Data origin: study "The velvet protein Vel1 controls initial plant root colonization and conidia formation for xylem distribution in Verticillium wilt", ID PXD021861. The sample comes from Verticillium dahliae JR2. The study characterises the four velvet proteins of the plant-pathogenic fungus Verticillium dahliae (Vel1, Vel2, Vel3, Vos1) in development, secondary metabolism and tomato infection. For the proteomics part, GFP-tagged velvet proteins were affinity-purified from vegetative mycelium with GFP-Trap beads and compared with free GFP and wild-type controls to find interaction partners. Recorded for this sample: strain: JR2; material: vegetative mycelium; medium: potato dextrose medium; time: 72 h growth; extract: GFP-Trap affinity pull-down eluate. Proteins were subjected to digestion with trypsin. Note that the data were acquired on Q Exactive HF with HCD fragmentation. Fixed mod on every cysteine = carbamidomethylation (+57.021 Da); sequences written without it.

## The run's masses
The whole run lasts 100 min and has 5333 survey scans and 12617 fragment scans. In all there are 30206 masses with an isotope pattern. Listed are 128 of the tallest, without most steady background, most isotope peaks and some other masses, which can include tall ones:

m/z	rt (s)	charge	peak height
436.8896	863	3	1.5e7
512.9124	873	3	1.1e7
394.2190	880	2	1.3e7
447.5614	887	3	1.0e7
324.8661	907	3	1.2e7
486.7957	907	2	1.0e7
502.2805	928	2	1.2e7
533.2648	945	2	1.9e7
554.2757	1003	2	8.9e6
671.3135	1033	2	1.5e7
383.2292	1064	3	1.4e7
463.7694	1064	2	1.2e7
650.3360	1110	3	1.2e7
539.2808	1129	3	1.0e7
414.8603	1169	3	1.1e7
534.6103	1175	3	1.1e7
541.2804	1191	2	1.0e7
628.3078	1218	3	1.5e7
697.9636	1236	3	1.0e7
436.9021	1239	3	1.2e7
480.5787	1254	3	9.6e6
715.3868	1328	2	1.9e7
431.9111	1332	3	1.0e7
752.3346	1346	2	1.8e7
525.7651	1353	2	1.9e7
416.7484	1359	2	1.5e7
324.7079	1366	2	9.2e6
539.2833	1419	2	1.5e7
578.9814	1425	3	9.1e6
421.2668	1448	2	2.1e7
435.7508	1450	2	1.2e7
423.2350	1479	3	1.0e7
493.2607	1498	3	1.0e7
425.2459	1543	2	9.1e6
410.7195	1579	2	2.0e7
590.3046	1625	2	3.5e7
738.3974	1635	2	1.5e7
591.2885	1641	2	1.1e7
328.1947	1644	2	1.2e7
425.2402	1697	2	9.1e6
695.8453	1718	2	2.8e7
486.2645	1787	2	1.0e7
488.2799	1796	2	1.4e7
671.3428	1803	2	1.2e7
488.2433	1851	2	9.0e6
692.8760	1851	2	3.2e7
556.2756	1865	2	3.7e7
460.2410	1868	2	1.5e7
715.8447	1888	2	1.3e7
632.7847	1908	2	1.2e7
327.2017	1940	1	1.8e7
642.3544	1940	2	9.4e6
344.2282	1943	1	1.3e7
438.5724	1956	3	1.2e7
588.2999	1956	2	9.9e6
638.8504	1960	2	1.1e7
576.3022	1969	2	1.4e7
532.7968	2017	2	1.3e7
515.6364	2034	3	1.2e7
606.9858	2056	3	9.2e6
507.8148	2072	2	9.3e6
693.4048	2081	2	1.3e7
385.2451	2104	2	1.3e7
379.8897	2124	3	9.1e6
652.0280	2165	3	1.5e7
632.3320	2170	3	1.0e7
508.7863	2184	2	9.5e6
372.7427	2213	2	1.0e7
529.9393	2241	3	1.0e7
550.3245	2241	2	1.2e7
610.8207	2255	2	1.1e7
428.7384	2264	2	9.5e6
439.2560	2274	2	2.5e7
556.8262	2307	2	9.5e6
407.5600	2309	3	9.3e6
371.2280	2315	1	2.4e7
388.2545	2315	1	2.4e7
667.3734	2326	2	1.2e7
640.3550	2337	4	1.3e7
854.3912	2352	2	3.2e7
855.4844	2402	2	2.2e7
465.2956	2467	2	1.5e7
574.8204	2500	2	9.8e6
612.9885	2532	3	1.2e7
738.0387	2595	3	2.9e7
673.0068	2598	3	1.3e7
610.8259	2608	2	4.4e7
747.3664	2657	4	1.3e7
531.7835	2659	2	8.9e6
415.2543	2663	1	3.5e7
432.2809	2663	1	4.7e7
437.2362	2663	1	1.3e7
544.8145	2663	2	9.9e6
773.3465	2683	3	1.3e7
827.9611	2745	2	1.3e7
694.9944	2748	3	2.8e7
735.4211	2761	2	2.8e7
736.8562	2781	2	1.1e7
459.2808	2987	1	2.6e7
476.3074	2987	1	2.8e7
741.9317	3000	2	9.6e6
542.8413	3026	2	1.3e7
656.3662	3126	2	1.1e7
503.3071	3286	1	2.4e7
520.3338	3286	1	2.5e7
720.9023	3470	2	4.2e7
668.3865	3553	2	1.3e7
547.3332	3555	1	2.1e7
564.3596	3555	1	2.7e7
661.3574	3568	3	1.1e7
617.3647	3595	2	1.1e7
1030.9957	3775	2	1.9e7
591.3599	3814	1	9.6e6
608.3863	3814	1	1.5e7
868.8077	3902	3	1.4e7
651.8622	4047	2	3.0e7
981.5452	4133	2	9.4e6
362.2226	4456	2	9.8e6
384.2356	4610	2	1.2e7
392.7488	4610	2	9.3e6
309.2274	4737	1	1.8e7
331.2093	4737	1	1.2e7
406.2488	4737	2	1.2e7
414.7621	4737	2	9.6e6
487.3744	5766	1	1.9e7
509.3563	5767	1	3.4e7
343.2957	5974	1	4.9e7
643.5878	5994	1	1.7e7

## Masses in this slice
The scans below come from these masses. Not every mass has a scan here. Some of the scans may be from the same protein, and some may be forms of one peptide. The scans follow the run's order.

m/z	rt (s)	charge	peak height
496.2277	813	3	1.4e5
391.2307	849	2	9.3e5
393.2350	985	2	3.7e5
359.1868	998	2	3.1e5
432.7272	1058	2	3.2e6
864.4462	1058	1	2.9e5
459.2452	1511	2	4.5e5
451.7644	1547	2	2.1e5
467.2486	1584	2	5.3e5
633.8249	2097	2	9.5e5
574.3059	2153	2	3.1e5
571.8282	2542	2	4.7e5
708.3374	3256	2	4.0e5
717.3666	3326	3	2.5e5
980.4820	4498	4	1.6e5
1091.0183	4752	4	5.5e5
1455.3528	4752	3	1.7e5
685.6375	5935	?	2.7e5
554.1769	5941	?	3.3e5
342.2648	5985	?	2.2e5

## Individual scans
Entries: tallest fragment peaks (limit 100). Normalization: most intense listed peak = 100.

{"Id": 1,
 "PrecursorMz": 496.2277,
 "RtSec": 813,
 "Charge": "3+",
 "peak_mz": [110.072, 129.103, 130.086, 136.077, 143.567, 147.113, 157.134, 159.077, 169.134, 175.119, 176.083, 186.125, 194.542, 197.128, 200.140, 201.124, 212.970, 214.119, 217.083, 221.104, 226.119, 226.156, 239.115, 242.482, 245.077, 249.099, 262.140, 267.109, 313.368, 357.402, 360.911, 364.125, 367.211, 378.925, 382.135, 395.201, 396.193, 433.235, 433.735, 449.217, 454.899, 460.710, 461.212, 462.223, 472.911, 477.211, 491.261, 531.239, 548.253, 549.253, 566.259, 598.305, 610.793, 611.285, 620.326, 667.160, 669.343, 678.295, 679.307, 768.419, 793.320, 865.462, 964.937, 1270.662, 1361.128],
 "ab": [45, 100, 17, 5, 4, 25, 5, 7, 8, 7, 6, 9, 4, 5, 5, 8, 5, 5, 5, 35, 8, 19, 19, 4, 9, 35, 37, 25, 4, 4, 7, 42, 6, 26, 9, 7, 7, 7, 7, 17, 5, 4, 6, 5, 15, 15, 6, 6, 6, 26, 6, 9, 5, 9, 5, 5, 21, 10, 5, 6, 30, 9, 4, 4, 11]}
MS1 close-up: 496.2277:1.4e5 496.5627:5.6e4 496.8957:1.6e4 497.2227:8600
Assigned peaks:
147.113: y(1)
262.140: y(2)
462.223: y(4)
549.253: y(5)
678.295: y(6)
793.320: y(7)
461.212: y(8)^2
610.793: y(11)^2
679.307: y(12)^2
267.109: b(2)
382.135: b(3)
566.259: b(5)
129.103: y(1)-H2O
130.086: y(1)-NH3
531.239: y(5)-H2O
249.099: b(2)-H2O
364.125: b(3)-H2O
477.211: b(4)-H2O
548.253: b(5)-H2O
396.193: b(7)-H2O^2
460.710: b(8)-H2O^2
239.115: a(2)
159.077: SA internal
200.140: AK internal
217.083: ES internal
245.077: DE internal
110.072: imm H
ID: EHDLAKDESAEDK - very high, 99%
From: Proteasome subunit alpha type (BJF96_g8002, A0A2J8FMZ3)

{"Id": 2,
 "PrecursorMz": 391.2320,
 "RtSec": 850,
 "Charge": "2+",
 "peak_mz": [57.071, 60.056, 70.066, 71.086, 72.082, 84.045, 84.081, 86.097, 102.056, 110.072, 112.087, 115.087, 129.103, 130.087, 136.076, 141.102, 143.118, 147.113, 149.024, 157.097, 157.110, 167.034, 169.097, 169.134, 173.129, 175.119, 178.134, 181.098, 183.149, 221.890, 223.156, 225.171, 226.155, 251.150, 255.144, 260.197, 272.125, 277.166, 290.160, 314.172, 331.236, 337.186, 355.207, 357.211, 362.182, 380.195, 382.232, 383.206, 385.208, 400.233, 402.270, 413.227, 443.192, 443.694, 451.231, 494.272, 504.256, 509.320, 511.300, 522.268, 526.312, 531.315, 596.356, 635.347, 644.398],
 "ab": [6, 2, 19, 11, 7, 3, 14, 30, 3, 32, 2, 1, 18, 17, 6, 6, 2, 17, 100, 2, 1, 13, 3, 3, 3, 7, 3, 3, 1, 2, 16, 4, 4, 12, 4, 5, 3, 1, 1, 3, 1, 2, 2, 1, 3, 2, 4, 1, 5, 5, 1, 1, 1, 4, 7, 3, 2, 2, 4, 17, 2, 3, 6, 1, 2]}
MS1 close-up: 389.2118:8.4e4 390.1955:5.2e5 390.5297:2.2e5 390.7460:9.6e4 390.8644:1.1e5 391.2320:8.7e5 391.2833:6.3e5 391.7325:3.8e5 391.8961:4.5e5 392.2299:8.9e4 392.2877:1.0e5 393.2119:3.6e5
Assigned peaks:
147.113: y(1)
260.197: y(2)
331.236: y(3)
402.270: y(4)
531.315: y(5)
644.398: y(6)
251.150: b(2)
380.195: b(3)
451.231: b(4)
522.268: b(5)
635.347: b(6)
129.103: y(1)-H2O
130.087: y(1)-NH3
362.182: b(3)-H2O
504.256: b(5)-H2O
223.156: a(2)
494.272: a(5)
382.232: precursor-H2O^2
272.125: EAA internal
314.172: IEA internal
385.208: IEAA internal
84.045: imm E-H2O
84.081: imm K-NH3
86.097: imm L/I
102.056: imm E
110.072: imm H
ID: HIEAAIK - very high, 99%
From: Glutamine synthetase (VDGE_30678, A0A444S248)

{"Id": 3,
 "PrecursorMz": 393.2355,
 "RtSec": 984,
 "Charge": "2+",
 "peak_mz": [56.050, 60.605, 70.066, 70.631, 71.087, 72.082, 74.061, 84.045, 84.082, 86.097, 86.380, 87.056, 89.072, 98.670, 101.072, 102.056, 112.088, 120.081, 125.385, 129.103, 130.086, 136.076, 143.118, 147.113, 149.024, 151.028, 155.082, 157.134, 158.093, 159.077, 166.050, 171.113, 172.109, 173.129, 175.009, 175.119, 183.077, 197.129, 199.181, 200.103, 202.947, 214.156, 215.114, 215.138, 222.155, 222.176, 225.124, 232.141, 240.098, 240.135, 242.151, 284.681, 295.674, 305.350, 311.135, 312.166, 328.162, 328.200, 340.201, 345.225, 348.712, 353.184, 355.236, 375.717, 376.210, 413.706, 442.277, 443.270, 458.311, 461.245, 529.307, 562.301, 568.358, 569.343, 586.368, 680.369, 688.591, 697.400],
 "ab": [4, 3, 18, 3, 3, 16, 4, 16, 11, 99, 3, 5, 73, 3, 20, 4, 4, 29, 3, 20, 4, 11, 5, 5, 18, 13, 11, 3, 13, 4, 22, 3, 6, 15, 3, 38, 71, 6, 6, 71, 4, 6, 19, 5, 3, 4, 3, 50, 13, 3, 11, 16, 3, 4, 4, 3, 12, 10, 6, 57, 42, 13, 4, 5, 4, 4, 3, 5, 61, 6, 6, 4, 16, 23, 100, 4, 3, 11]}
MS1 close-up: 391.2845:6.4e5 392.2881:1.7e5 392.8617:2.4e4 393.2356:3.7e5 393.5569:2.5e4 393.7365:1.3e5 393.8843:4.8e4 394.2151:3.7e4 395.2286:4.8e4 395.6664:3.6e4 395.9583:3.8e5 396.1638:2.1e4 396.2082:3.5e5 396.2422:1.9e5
Assigned peaks:
175.119: y(1)
232.141: y(2)
345.225: y(3)
458.311: y(4)
586.368: y(5)
200.103: b(2)
328.162: b(3)
158.093: y(1)-NH3
215.114: y(2)-NH3
328.200: y(3)-NH3
569.343: y(5)-NH3
697.400: y(6)-NH3
183.077: b(2)-NH3
311.135: b(3)-NH3
172.109: a(2)
143.118: LG-CO internal
171.113: LG internal
214.156: QL-CO internal
242.151: QL internal
355.236: QLL internal
84.045: imm Q-NH3
86.097: imm L/I
101.072: imm Q
112.088: imm R-NH3
ID: AQQLLGR - very high, 99%
From: Reticulon-like protein (BJF96_g3417, A0AA45ANW1)

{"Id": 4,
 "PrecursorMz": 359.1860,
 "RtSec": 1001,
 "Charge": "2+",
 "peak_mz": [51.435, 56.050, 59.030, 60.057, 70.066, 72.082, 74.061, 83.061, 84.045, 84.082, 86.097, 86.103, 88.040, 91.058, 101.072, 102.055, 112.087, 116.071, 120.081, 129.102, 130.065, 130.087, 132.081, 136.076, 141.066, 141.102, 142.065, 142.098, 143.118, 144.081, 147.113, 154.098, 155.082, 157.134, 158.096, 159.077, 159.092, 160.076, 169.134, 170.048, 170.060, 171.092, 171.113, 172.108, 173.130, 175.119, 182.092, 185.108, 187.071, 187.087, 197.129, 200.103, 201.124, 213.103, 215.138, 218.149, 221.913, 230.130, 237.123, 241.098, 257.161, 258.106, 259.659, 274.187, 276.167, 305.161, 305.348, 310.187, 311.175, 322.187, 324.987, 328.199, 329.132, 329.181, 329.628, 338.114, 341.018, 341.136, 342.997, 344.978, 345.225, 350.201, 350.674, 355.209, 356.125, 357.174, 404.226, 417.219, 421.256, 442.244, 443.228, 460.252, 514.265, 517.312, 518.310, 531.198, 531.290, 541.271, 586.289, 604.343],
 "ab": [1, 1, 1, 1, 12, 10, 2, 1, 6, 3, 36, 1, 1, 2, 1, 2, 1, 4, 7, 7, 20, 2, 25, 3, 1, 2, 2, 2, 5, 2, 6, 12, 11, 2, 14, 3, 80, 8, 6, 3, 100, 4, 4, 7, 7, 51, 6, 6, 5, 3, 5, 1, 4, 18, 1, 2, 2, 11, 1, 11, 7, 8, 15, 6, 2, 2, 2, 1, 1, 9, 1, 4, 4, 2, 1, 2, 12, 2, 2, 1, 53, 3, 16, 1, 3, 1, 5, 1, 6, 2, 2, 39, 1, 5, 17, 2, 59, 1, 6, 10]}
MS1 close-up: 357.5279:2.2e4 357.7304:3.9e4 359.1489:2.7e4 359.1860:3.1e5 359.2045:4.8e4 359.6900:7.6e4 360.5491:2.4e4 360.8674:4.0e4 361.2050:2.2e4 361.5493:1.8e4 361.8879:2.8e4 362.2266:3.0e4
Assigned peaks: no assignments
ID: unassigned

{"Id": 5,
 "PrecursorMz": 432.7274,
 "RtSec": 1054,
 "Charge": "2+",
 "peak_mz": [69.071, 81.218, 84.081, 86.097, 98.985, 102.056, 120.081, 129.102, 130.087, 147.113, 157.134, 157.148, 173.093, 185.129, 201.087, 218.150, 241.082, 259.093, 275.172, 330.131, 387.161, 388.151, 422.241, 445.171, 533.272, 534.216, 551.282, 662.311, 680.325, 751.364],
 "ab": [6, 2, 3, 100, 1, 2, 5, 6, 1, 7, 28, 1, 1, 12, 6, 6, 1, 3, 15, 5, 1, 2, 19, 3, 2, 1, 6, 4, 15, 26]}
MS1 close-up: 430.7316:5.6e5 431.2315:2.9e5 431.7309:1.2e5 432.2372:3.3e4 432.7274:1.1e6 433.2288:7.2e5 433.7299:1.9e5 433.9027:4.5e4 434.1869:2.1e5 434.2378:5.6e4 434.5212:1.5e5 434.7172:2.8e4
Assigned peaks:
147.113: y(1)
218.150: y(2)
275.172: y(3)
422.241: y(4)
551.282: y(5)
680.325: y(6)
751.364: y(7)
185.129: b(2)
129.102: y(1)-H2O
130.087: y(1)-NH3
533.272: y(5)-H2O
662.311: y(6)-H2O
157.134: a(2)
173.093: AE-CO internal
201.087: AE internal
241.082: EE-H2O internal
259.093: EE internal
330.131: AEE internal
84.081: imm K-NH3
86.097: imm L/I
102.056: imm E
120.081: imm F
ID: IAEEFGAK - very high, 99%
From: Glutamine synthetase (VDGE_30678, A0A444S248)

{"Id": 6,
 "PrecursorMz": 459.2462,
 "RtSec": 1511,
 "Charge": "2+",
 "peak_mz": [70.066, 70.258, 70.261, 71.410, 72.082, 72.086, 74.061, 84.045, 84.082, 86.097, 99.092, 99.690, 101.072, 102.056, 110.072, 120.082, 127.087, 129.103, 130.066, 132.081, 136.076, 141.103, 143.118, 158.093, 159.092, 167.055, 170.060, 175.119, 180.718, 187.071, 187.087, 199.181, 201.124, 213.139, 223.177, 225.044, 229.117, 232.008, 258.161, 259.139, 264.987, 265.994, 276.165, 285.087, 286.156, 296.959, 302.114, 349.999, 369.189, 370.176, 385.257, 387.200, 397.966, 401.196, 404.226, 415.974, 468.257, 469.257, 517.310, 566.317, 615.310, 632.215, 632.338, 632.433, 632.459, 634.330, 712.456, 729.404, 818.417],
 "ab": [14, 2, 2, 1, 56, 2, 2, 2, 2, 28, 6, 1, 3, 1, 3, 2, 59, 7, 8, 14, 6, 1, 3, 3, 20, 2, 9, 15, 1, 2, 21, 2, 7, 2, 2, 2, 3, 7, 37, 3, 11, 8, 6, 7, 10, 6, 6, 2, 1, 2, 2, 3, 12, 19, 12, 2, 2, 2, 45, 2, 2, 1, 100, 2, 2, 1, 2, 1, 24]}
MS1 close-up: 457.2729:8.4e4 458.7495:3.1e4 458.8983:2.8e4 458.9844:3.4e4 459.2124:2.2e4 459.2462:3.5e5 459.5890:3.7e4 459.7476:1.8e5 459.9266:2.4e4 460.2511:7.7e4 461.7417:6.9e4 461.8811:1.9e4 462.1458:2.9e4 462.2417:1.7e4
Assigned peaks:
175.119: y(1)
276.165: y(2)
404.226: y(3)
517.310: y(4)
632.338: y(5)
818.417: y(6)
286.156: b(2)
158.093: y(1)-NH3
259.139: y(2)-NH3
387.200: y(3)-NH3
615.310: y(5)-NH3
401.196: y(6)-NH3^2
258.161: a(2)
201.124: DI-CO internal
229.117: DI internal
302.114: WD internal
72.082: imm V
74.061: imm T
84.045: imm Q-NH3
86.097: imm L/I
101.072: imm Q
159.092: imm W
ID: VWDIQTR - very high, 99%
From: Transcriptional repressor Tup1 N-terminal domain-containing protein (BJF96_g4614, A0A2J8DQN5)

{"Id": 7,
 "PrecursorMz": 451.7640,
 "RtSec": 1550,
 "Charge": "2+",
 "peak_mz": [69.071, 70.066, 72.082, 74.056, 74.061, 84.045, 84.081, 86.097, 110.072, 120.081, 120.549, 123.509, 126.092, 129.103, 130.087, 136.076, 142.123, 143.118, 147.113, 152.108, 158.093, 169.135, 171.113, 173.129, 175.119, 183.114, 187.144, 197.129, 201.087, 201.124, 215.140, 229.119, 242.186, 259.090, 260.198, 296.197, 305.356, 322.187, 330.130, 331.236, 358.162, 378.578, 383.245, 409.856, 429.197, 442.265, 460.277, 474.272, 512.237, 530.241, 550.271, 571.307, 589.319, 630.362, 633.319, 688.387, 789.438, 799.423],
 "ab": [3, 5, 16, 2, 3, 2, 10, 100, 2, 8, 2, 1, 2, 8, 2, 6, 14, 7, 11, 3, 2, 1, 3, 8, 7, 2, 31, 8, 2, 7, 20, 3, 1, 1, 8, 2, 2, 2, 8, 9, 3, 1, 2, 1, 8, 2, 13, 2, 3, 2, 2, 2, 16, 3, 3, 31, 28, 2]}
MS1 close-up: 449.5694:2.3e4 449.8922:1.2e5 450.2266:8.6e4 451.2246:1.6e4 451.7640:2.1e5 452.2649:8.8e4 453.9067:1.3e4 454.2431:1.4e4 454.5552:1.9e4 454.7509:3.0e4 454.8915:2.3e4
Assigned peaks:
147.113: y(1)
260.198: y(2)
331.236: y(3)
460.277: y(4)
589.319: y(5)
688.387: y(6)
789.438: y(7)
215.140: b(2)
129.103: y(1)-H2O
130.087: y(1)-NH3
242.186: y(2)-H2O
442.265: y(4)-H2O
571.307: y(5)-H2O
197.129: b(2)-H2O
296.197: b(3)-H2O
187.144: a(2)
173.129: TV-CO internal
183.114: TV-H2O internal
201.087: EA internal
201.124: TV internal
229.119: VE internal
330.130: EEA internal
358.162: VEE internal
429.197: VEEA internal
72.082: imm V
74.061: imm T
84.045: imm E-H2O
84.081: imm K-NH3
86.097: imm L/I
ID: ITVEEALK - very high, 99%
From: mitogen-activated protein kinase (vmk1, Q5EKM7)

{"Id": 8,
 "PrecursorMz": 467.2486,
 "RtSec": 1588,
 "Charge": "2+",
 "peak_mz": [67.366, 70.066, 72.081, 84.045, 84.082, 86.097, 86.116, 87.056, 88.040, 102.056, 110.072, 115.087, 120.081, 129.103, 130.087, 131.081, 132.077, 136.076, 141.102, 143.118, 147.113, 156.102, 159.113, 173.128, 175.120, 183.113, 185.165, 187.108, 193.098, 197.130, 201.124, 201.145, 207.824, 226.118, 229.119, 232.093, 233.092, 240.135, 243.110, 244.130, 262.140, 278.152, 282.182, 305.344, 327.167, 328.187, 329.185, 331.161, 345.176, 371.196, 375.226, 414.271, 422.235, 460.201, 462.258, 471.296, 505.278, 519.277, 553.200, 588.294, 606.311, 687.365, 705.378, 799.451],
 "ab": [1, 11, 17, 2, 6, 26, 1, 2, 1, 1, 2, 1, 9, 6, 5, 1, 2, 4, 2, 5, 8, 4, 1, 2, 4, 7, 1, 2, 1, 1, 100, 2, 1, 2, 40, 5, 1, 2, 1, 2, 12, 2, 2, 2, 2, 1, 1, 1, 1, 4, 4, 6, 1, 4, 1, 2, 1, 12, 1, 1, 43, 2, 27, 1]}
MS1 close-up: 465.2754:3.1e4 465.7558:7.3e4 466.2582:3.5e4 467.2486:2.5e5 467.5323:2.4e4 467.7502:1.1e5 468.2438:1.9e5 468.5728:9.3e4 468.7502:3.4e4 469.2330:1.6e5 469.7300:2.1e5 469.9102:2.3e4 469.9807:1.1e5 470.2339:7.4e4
Assigned peaks:
147.113: y(1)
262.140: y(2)
375.226: y(3)
462.258: y(4)
519.277: y(5)
606.311: y(6)
705.378: y(7)
229.119: b(2)
328.187: b(3)
129.103: y(1)-H2O
130.087: y(1)-NH3
244.130: y(2)-H2O
588.294: y(6)-H2O
687.365: y(7)-H2O
88.040: a(1)
201.124: a(2)
159.113: VS-CO internal
187.108: VS internal
232.093: SGS internal
331.161: VSGS internal
345.176: SGSL internal
72.081: imm V
84.082: imm K-NH3
86.097: imm L/I
ID: DLVSGSLDK - very high, 99%
From: Transcriptional repressor Tup1 N-terminal domain-containing protein (BJF96_g4614, A0A2J8DQN5)

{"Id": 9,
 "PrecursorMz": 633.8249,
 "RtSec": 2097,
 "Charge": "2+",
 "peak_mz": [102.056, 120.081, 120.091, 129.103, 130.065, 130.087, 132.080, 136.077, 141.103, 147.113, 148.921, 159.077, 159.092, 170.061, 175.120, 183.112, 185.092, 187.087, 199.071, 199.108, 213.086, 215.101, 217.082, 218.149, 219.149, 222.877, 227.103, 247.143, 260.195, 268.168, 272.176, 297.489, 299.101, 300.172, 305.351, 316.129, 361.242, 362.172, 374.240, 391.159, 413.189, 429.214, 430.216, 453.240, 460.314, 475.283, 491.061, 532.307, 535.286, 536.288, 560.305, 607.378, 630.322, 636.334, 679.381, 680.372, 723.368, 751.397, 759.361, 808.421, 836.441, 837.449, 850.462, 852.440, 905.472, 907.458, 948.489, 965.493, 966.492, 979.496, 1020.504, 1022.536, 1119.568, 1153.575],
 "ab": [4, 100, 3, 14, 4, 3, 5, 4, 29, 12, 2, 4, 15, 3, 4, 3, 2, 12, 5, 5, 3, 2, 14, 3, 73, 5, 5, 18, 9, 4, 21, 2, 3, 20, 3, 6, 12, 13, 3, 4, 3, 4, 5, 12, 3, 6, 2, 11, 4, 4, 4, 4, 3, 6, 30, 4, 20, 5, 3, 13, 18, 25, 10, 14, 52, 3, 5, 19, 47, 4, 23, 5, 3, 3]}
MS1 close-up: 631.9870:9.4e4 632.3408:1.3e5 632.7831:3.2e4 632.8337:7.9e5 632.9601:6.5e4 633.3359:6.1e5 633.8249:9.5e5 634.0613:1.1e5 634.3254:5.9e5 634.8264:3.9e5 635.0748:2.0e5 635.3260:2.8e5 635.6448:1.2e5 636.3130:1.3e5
Assigned peaks:
147.113: y(1)
374.240: y(4)
475.283: y(5)
532.307: y(6)
679.381: y(7)
808.421: y(8)
905.472: y(9)
453.240: y(9)^2
1020.504: y(10)
1119.568: y(11)
247.143: b(2)
362.172: b(3)
129.103: y(1)-H2O
130.087: y(1)-NH3
219.149: a(2)
159.077: GT internal
185.092: DP-CO internal
199.108: PE-CO internal
213.086: DP internal
215.101: VD internal
227.103: PE internal
102.056: imm E
120.081: imm F
ID: FVDPEFGTGAVK - very high, 99%
From: Valine--tRNA ligase, mitochondrial (VDGE_02335, A0A444RLI5)
Probably co-isolated: LWELSTGTTTR (2+), giving y(1) 175.120, b(2) 300.172, b(3) 429.214, y(5) 535.286, y(6) 636.334, y(7) 723.368, y(9) 965.493

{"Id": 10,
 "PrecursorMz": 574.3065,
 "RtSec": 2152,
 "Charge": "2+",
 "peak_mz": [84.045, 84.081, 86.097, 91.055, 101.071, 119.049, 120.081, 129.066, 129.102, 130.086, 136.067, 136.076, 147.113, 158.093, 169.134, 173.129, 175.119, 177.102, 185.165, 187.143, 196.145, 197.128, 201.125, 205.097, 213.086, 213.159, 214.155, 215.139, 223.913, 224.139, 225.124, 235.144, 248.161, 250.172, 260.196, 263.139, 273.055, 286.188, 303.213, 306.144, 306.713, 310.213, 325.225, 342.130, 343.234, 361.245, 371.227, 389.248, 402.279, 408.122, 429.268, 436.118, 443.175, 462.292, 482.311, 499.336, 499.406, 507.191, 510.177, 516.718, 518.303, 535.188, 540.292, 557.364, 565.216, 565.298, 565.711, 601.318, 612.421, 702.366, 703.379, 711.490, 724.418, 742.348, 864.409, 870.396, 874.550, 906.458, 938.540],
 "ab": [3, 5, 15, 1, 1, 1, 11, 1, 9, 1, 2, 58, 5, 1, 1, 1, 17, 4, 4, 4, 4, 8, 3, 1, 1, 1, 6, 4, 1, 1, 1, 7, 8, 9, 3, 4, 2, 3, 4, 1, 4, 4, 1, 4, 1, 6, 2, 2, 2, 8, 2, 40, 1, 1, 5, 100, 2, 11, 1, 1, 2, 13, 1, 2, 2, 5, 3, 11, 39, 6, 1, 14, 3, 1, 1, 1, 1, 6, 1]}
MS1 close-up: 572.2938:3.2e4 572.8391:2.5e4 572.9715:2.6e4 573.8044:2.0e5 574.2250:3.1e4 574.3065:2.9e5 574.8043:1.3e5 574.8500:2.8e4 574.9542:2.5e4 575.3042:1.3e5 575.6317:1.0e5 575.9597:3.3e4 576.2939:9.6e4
Assigned peaks:
147.113: y(1)
260.196: y(2)
601.318: y(5)
702.366: y(6)
906.458: y(8)
129.102: y(1)-H2O
130.086: y(1)-NH3
371.227: y(3)-H2O
224.139: b(2)-H2O
225.124: b(2)-NH3
870.396: b(8)-H2O
101.071: a(1)
214.155: a(2)
565.298: precursor-H2O^2
84.045: imm E-H2O
84.081: imm K-NH3
86.097: imm L/I
120.081: imm F
ID: QLGFTPDEIK - high, 85%
From: Methyltransferase domain-containing protein (VDGE_09757, A0A444RQ57)

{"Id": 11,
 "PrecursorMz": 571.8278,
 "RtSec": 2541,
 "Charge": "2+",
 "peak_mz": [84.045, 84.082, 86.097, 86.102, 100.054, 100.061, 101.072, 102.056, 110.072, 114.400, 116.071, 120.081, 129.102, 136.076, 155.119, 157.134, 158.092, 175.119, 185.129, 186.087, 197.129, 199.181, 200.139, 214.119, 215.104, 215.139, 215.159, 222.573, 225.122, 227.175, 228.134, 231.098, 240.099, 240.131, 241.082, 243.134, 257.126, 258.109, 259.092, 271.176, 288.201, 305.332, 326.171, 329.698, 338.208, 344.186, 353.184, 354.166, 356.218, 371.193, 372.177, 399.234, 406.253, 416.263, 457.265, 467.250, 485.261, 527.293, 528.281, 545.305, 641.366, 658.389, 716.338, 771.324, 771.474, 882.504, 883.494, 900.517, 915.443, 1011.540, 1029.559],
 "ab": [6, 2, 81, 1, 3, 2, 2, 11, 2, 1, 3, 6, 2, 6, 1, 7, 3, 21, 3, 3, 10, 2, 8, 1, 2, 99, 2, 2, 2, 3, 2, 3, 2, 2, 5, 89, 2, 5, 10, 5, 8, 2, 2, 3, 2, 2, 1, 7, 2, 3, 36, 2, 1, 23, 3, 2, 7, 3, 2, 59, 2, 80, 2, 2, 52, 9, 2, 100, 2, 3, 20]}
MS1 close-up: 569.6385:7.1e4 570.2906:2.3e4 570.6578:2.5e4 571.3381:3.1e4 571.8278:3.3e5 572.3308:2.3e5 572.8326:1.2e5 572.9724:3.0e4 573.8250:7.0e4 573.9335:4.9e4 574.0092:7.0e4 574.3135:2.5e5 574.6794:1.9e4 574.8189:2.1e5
Assigned peaks:
175.119: y(1)
288.201: y(2)
416.263: y(3)
545.305: y(4)
658.389: y(5)
329.698: y(5)^2
771.474: y(6)
900.517: y(7)
1029.559: y(8)
243.134: b(2)
372.177: b(3)
485.261: b(4)
158.092: y(1)-NH3
271.176: y(2)-NH3
399.234: y(3)-NH3
527.293: y(4)-H2O
528.281: y(4)-NH3
641.366: y(5)-NH3
882.504: y(7)-H2O
883.494: y(7)-NH3
1011.540: y(8)-H2O
225.122: b(2)-H2O
354.166: b(3)-H2O
467.250: b(4)-H2O
215.139: a(2)
344.186: a(3)
457.265: a(4)
199.181: LL-CO internal
227.175: LL internal
231.098: EE-CO internal
240.099: EQ-H2O internal
241.082: EE-H2O internal
258.109: EQ internal
259.092: EE internal
338.208: ELL-H2O internal
353.184: LEQ-H2O internal
356.218: ELL internal
371.193: LEQ internal
84.045: imm E-H2O
86.097: imm L/I
101.072: imm Q
102.056: imm E
ID: LEELLEQIR - very high, 99%
From: Transcriptional repressor Tup1 N-terminal domain-containing protein (BJF96_g4614, A0A2J8DQN5)

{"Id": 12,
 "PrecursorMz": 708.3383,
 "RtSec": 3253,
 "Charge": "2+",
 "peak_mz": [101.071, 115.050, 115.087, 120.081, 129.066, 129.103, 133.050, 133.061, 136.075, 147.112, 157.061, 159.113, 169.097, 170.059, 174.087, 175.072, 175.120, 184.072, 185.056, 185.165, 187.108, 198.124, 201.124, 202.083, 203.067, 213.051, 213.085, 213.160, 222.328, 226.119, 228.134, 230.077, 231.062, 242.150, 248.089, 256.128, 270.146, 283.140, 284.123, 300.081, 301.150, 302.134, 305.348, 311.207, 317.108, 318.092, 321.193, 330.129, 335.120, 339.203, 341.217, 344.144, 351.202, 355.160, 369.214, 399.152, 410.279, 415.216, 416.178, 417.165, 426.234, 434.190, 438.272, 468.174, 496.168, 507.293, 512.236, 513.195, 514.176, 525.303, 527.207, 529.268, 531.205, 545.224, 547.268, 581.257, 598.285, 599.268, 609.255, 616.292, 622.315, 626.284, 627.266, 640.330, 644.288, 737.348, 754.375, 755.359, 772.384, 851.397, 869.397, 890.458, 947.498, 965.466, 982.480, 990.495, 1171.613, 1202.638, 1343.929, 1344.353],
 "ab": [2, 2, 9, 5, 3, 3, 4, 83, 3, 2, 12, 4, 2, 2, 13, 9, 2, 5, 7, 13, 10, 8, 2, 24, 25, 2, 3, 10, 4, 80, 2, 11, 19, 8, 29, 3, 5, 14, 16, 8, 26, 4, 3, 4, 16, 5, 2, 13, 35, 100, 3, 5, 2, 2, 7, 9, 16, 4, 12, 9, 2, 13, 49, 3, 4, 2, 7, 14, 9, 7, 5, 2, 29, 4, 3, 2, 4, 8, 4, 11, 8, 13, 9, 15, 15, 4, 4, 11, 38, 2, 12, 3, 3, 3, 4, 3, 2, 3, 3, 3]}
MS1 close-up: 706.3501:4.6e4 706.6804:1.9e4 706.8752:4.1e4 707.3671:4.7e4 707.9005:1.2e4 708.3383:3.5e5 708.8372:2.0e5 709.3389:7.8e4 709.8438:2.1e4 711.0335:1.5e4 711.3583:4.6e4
Assigned peaks:
133.061: y(1)
248.089: y(2)
335.120: y(3)
434.190: y(4)
547.268: y(5)
772.384: y(7)
202.083: b(2)
301.150: b(3)
416.178: b(4)
531.205: b(5)
644.288: b(6)
869.397: b(8)
982.480: b(9)
115.050: y(1)-H2O
230.077: y(2)-H2O
231.062: y(2)-NH3
317.108: y(3)-H2O
318.092: y(3)-NH3
417.165: y(4)-NH3
529.268: y(5)-H2O
754.375: y(7)-H2O
755.359: y(7)-NH3
184.072: b(2)-H2O
185.056: b(2)-NH3
283.140: b(3)-H2O
284.123: b(3)-NH3
399.152: b(4)-NH3
513.195: b(5)-H2O
514.176: b(5)-NH3
626.284: b(6)-H2O
627.266: b(6)-NH3
851.397: b(8)-H2O
965.466: b(9)-NH3
174.087: a(2)
616.292: a(6)
159.113: SV-CO internal
169.097: SV-H2O internal
175.072: SD-CO internal
185.165: LV-CO internal
187.108: SV internal
198.124: PQ-CO internal
203.067: SD internal
213.160: LV internal
226.119: PQ internal
242.150: QL internal
302.134: SVD internal
330.129: VDD internal
339.203: IPQ internal
341.217: QLV internal
344.144: DDI internal
415.216: LVSD internal
438.272: PQLV internal
525.303: PQLVS internal
640.330: PQLVSD internal
101.071: imm Q
ID: NSVDDIPQLVSDN - very high, 99%
From: Glycerol-3-phosphate dehydrogenase [NAD(+)] (BJF96_g10098, A0AA44W832)

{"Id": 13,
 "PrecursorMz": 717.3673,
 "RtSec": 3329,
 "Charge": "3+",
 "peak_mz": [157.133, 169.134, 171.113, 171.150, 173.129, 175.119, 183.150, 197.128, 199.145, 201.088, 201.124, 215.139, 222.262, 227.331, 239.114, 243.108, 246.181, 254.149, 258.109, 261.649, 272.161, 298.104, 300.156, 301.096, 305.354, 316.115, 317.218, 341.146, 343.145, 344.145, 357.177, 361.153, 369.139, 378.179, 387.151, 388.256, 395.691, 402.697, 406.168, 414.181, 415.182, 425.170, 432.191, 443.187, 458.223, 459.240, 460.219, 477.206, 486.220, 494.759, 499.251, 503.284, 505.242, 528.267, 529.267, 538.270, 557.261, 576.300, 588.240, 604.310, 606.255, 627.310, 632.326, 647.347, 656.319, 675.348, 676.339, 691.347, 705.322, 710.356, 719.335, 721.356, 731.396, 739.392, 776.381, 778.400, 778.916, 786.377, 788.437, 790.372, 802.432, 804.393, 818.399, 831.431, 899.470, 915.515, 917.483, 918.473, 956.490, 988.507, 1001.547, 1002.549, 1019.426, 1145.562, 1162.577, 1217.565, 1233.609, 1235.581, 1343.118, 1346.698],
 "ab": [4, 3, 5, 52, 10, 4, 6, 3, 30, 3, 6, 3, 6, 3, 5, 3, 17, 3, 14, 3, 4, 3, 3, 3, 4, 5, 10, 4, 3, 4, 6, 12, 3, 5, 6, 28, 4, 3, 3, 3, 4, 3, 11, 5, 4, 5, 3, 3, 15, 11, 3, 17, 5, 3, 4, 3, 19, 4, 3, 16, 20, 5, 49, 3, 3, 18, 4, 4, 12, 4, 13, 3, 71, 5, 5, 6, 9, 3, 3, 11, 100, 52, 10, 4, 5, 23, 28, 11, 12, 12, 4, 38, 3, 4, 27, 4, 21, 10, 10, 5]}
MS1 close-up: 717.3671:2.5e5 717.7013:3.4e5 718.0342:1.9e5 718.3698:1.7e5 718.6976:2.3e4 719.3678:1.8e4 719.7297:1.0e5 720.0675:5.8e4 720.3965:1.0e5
Assigned peaks:
246.181: y(2)
317.218: y(3)
388.256: y(4)
503.284: y(5)
632.326: y(6)
731.396: y(7)
802.432: y(8)
915.515: y(9)
1002.549: y(10)
1162.577: y(11)
1233.609: y(12)
1346.698: y(13)
199.145: b(2)
604.310: b(7)
675.348: b(8)
804.393: b(9)
917.483: b(10)
988.507: b(11)
1235.581: b(13)
1145.562: y(11)-NH3
786.377: b(9)-H2O
899.470: b(10)-H2O
1217.565: b(13)-H2O
171.150: a(2)
171.113: AV internal
173.129: SL-CO internal
201.088: AE internal
201.124: SL internal
243.108: GGGA internal
254.149: SLA-H2O internal
258.109: DAA internal
272.161: SLA internal
298.104: EDA-H2O internal
300.156: AVE internal
316.115: EDA internal
343.145: CSL-H2O internal
344.145: VED internal
357.177: DAAV internal
361.153: CSL internal
387.151: EDAA internal
415.182: AVED internal
432.191: IACS internal
ID: VVYGGGAAEIACSLAVEDAAVK - very high, 99%
From: T-complex protein 1 subunit epsilon (BJF96_g2763, A0AA45APK8)

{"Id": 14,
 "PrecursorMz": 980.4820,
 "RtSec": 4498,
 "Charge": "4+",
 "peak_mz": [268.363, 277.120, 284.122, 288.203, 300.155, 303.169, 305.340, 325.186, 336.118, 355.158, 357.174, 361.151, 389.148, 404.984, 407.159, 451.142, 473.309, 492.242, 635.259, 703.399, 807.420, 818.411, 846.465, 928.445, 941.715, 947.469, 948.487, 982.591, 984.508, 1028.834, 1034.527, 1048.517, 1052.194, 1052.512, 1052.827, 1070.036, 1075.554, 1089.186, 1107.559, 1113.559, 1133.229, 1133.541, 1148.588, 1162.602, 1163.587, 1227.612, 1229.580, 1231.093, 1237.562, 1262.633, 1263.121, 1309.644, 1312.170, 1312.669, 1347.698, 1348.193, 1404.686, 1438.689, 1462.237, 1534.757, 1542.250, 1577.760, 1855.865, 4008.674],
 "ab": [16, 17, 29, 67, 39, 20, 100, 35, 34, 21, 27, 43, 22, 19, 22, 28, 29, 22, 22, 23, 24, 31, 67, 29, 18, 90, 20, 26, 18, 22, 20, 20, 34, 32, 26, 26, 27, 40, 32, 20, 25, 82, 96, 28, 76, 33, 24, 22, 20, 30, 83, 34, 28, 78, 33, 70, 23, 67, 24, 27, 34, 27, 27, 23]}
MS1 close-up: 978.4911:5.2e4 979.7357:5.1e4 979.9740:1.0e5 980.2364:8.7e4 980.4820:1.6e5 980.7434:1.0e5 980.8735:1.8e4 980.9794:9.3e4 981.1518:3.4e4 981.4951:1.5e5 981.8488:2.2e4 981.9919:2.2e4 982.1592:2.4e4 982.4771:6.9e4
Assigned peaks:
473.309: y(4)
703.399: y(6)
818.411: y(7)
947.469: y(8)
1075.554: y(9)
1162.602: y(10)
1309.644: y(11)
1438.689: y(12)
984.508: y(17)^2
1262.633: y(22)^2
1312.170: y(23)^2
1347.698: y(24)^2
300.155: b(3)
357.174: b(4)
635.259: b(6)
1534.757: y(13)-NH3
1231.093: b(23)-NH3^2
336.118: DGY internal
389.148: CDI internal
407.159: YDQ internal
451.142: DGYD internal
492.242: EFSK internal
1312.669: y(23)^2 M+1
1348.193: y(24)^2 M+1
ID: IADGYDQACDIAVAELDKISDTIEFSKEDTENLVK via the M+3 peak - high, 90%
From: T-complex protein 1 subunit epsilon (BJF96_g2763, A0AA45APK8)

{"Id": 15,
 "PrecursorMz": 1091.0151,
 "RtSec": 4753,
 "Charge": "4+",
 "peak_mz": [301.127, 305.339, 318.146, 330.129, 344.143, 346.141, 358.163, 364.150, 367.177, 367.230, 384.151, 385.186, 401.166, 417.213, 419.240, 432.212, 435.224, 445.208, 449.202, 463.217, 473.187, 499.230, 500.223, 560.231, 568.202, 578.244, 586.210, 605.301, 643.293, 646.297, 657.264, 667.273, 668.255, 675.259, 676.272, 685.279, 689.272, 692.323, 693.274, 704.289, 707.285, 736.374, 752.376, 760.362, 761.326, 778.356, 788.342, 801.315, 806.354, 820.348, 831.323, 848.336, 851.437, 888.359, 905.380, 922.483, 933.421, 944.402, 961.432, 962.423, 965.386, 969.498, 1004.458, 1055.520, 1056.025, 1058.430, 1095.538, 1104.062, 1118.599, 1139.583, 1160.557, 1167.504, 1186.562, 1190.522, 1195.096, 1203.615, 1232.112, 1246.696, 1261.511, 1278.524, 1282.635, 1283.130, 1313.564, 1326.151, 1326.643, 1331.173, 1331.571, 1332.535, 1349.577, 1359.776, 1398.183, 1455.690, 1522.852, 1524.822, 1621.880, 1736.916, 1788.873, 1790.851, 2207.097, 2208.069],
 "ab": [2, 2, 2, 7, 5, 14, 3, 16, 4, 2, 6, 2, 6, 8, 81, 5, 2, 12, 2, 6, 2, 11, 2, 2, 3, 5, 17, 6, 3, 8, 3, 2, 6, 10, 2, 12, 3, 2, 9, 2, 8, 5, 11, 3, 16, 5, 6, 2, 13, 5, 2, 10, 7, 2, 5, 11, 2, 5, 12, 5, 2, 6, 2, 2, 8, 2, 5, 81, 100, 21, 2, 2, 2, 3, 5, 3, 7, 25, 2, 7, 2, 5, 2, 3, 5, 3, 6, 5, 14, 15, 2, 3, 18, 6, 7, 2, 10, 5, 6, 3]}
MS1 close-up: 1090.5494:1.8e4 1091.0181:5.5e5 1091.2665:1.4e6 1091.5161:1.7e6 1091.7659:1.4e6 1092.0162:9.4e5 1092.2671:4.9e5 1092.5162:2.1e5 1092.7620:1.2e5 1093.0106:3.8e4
Assigned peaks:
419.240: y(3)
605.301: y(5)
752.376: y(6)
851.437: y(7)
922.483: y(8)
1118.599: y(10)
1246.696: y(11)
1359.776: y(12)
1522.852: y(13)
1621.880: y(14)
1736.916: y(15)
969.498: y(17)^2
1055.520: y(19)^2
2207.097: y(20)
1104.062: y(20)^2
736.374: y(20)^3
1139.583: y(21)^2
1203.615: y(22)^2
1232.112: y(23)^2
1282.635: y(24)^2
1326.151: y(25)^2
1398.183: y(27)^2
1455.690: y(28)^2
364.150: b(3)
463.217: b(4)
578.244: b(5)
693.274: b(6)
806.354: b(7)
1004.458: b(9)
1190.522: b(10)
417.213: y(7)-H2O^2
1095.538: y(20)-NH3^2
1195.096: y(22)-NH3^2
346.141: b(3)-H2O
445.208: b(4)-H2O
560.231: b(5)-H2O
675.259: b(6)-H2O
788.342: b(7)-H2O
435.224: a(4)
778.356: a(7)
301.127: WN internal
330.129: VDD internal
344.143: DDL internal
367.177: PTW-H2O internal
384.151: PGDN internal
385.186: PTW internal
401.166: AVDD internal
449.202: YAVD internal
499.230: PTWN internal
586.210: PGDNSD internal
646.297: PTWNF internal
761.326: PTWNFD internal
1283.130: y(24)^2 M+1
1326.643: y(25)^2 M+1
ID: EYAVDDLPTWNFDGSSTGQAPGDNSDVYLKPVAVFADPFR - very high, 99%
From: Glutamine synthetase (VDGE_30678, A0A444S248)

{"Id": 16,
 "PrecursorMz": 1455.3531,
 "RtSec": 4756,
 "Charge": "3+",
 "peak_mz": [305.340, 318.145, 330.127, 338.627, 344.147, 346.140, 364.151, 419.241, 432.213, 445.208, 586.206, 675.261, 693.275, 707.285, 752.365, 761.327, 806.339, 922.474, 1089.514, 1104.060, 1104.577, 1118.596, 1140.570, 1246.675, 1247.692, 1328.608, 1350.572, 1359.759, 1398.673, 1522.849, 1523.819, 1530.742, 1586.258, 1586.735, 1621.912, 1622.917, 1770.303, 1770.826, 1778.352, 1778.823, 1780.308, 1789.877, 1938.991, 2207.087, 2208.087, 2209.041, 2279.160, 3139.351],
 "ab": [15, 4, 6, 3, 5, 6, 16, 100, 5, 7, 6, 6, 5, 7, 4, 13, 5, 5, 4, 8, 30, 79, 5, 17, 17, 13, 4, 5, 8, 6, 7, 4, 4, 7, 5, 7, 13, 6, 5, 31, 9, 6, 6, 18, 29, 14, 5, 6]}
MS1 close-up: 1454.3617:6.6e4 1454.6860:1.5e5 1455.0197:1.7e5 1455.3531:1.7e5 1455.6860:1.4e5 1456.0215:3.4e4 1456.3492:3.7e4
Assigned peaks:
419.241: y(3)
752.365: y(6)
922.474: y(8)
1118.596: y(10)
1246.675: y(11)
1359.759: y(12)
1522.849: y(13)
1621.912: y(14)
2207.087: y(20)
1104.060: y(20)^2
1586.258: y(30)^2
1778.352: y(33)^2
364.151: b(3)
693.275: b(6)
346.140: b(3)-H2O
445.208: b(4)-H2O
675.261: b(6)-H2O
330.127: VDD internal
344.147: DDL internal
586.206: PGDNSD internal
761.327: PTWNFD internal
1622.917: y(14) M+1
2208.087: y(20) M+1
ID: EYAVDDLPTWNFDGSSTGQAPGDNSDVYLKPVAVFADPFR via the M+3 peak - low, 40%; or EYAVDDLPTWNFDGSSTGQAPGDN[+0.9840]SDVYLKPVAVFADPFR via the M+2 peak - very low, 35%; or EYAVDDLPTWNFDGSSTGQ[+0.9840]APGDNSDVYLKPVAVFADPFR via the M+2 peak - very low, 10%
The extra dalton could be deamidation or an isotope peak.
From: Glutamine synthetase (VDGE_30678, A0A444S248)

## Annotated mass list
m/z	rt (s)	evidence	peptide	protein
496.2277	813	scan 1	EHDLAKDESAEDK	Proteasome subunit alpha type (A0A2J8FMZ3)
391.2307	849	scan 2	HIEAAIK	Glutamine synthetase (A0A444S248)
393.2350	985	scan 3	AQQLLGR	Reticulon-like protein (A0AA45ANW1)
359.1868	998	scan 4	no label	-
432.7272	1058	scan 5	IAEEFGAK	Glutamine synthetase (A0A444S248)
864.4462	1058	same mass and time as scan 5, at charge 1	IAEEFGAK	Glutamine synthetase (A0A444S248)
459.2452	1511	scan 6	VWDIQTR	Transcriptional repressor Tup1 N-terminal domain-containing protein (A0A2J8DQN5)
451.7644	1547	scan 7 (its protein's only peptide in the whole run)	ITVEEALK	vmk1 (rests on one peptide)
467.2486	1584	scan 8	DLVSGSLDK	Transcriptional repressor Tup1 N-terminal domain-containing protein (A0A2J8DQN5)
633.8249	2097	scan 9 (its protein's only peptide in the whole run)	FVDPEFGTGAVK	Valine--tRNA ligase, mitochondrial (A0A444RLI5) (rests on one peptide)
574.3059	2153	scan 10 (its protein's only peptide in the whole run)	QLGFTPDEIK	Methyltransferase domain-containing protein (A0A444RQ57) (rests on one peptide)
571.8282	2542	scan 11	LEELLEQIR	Transcriptional repressor Tup1 N-terminal domain-containing protein (A0A2J8DQN5)
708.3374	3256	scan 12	NSVDDIPQLVSDN	Glycerol-3-phosphate dehydrogenase [NAD(+)] (A0AA44W832)
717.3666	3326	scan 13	VVYGGGAAEIACSLAVEDAAVK	T-complex protein 1 subunit epsilon (A0AA45APK8)
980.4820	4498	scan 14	IADGYDQACDIAVAELDKISDTIEFSKEDTENLVK via the M+3 peak	T-complex protein 1 subunit epsilon (A0AA45APK8)
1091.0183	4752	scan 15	EYAVDDLPTWNFDGSSTGQAPGDNSDVYLKPVAVFADPFR	Glutamine synthetase (A0A444S248)
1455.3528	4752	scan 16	EYAVDDLPTWNFDGSSTGQAPGDNSDVYLKPVAVFADPFR via the M+3 peak (uncertain)	Glutamine synthetase (A0A444S248)
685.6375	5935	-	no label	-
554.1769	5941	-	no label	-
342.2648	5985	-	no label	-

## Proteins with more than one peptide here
- Scans 2, 5, 15 and 16: 3 peptides of Glutamine synthetase (VDGE_30678, A0A444S248). These scans cover residues 61-100, 238-245 and 279-285 of its 370 residues.
- Scans 6, 8 and 11: 3 peptides of Transcriptional repressor Tup1 N-terminal domain-containing protein (BJF96_g4614, A0A2J8DQN5). These scans cover residues 21-29, 395-401 and 511-519 of its 625 residues.
- Scans 13 and 14: 2 peptides of T-complex protein 1 subunit epsilon (BJF96_g2763, A0AA45APK8). These scans cover residues 138-172 and 423-444 of its 551 residues.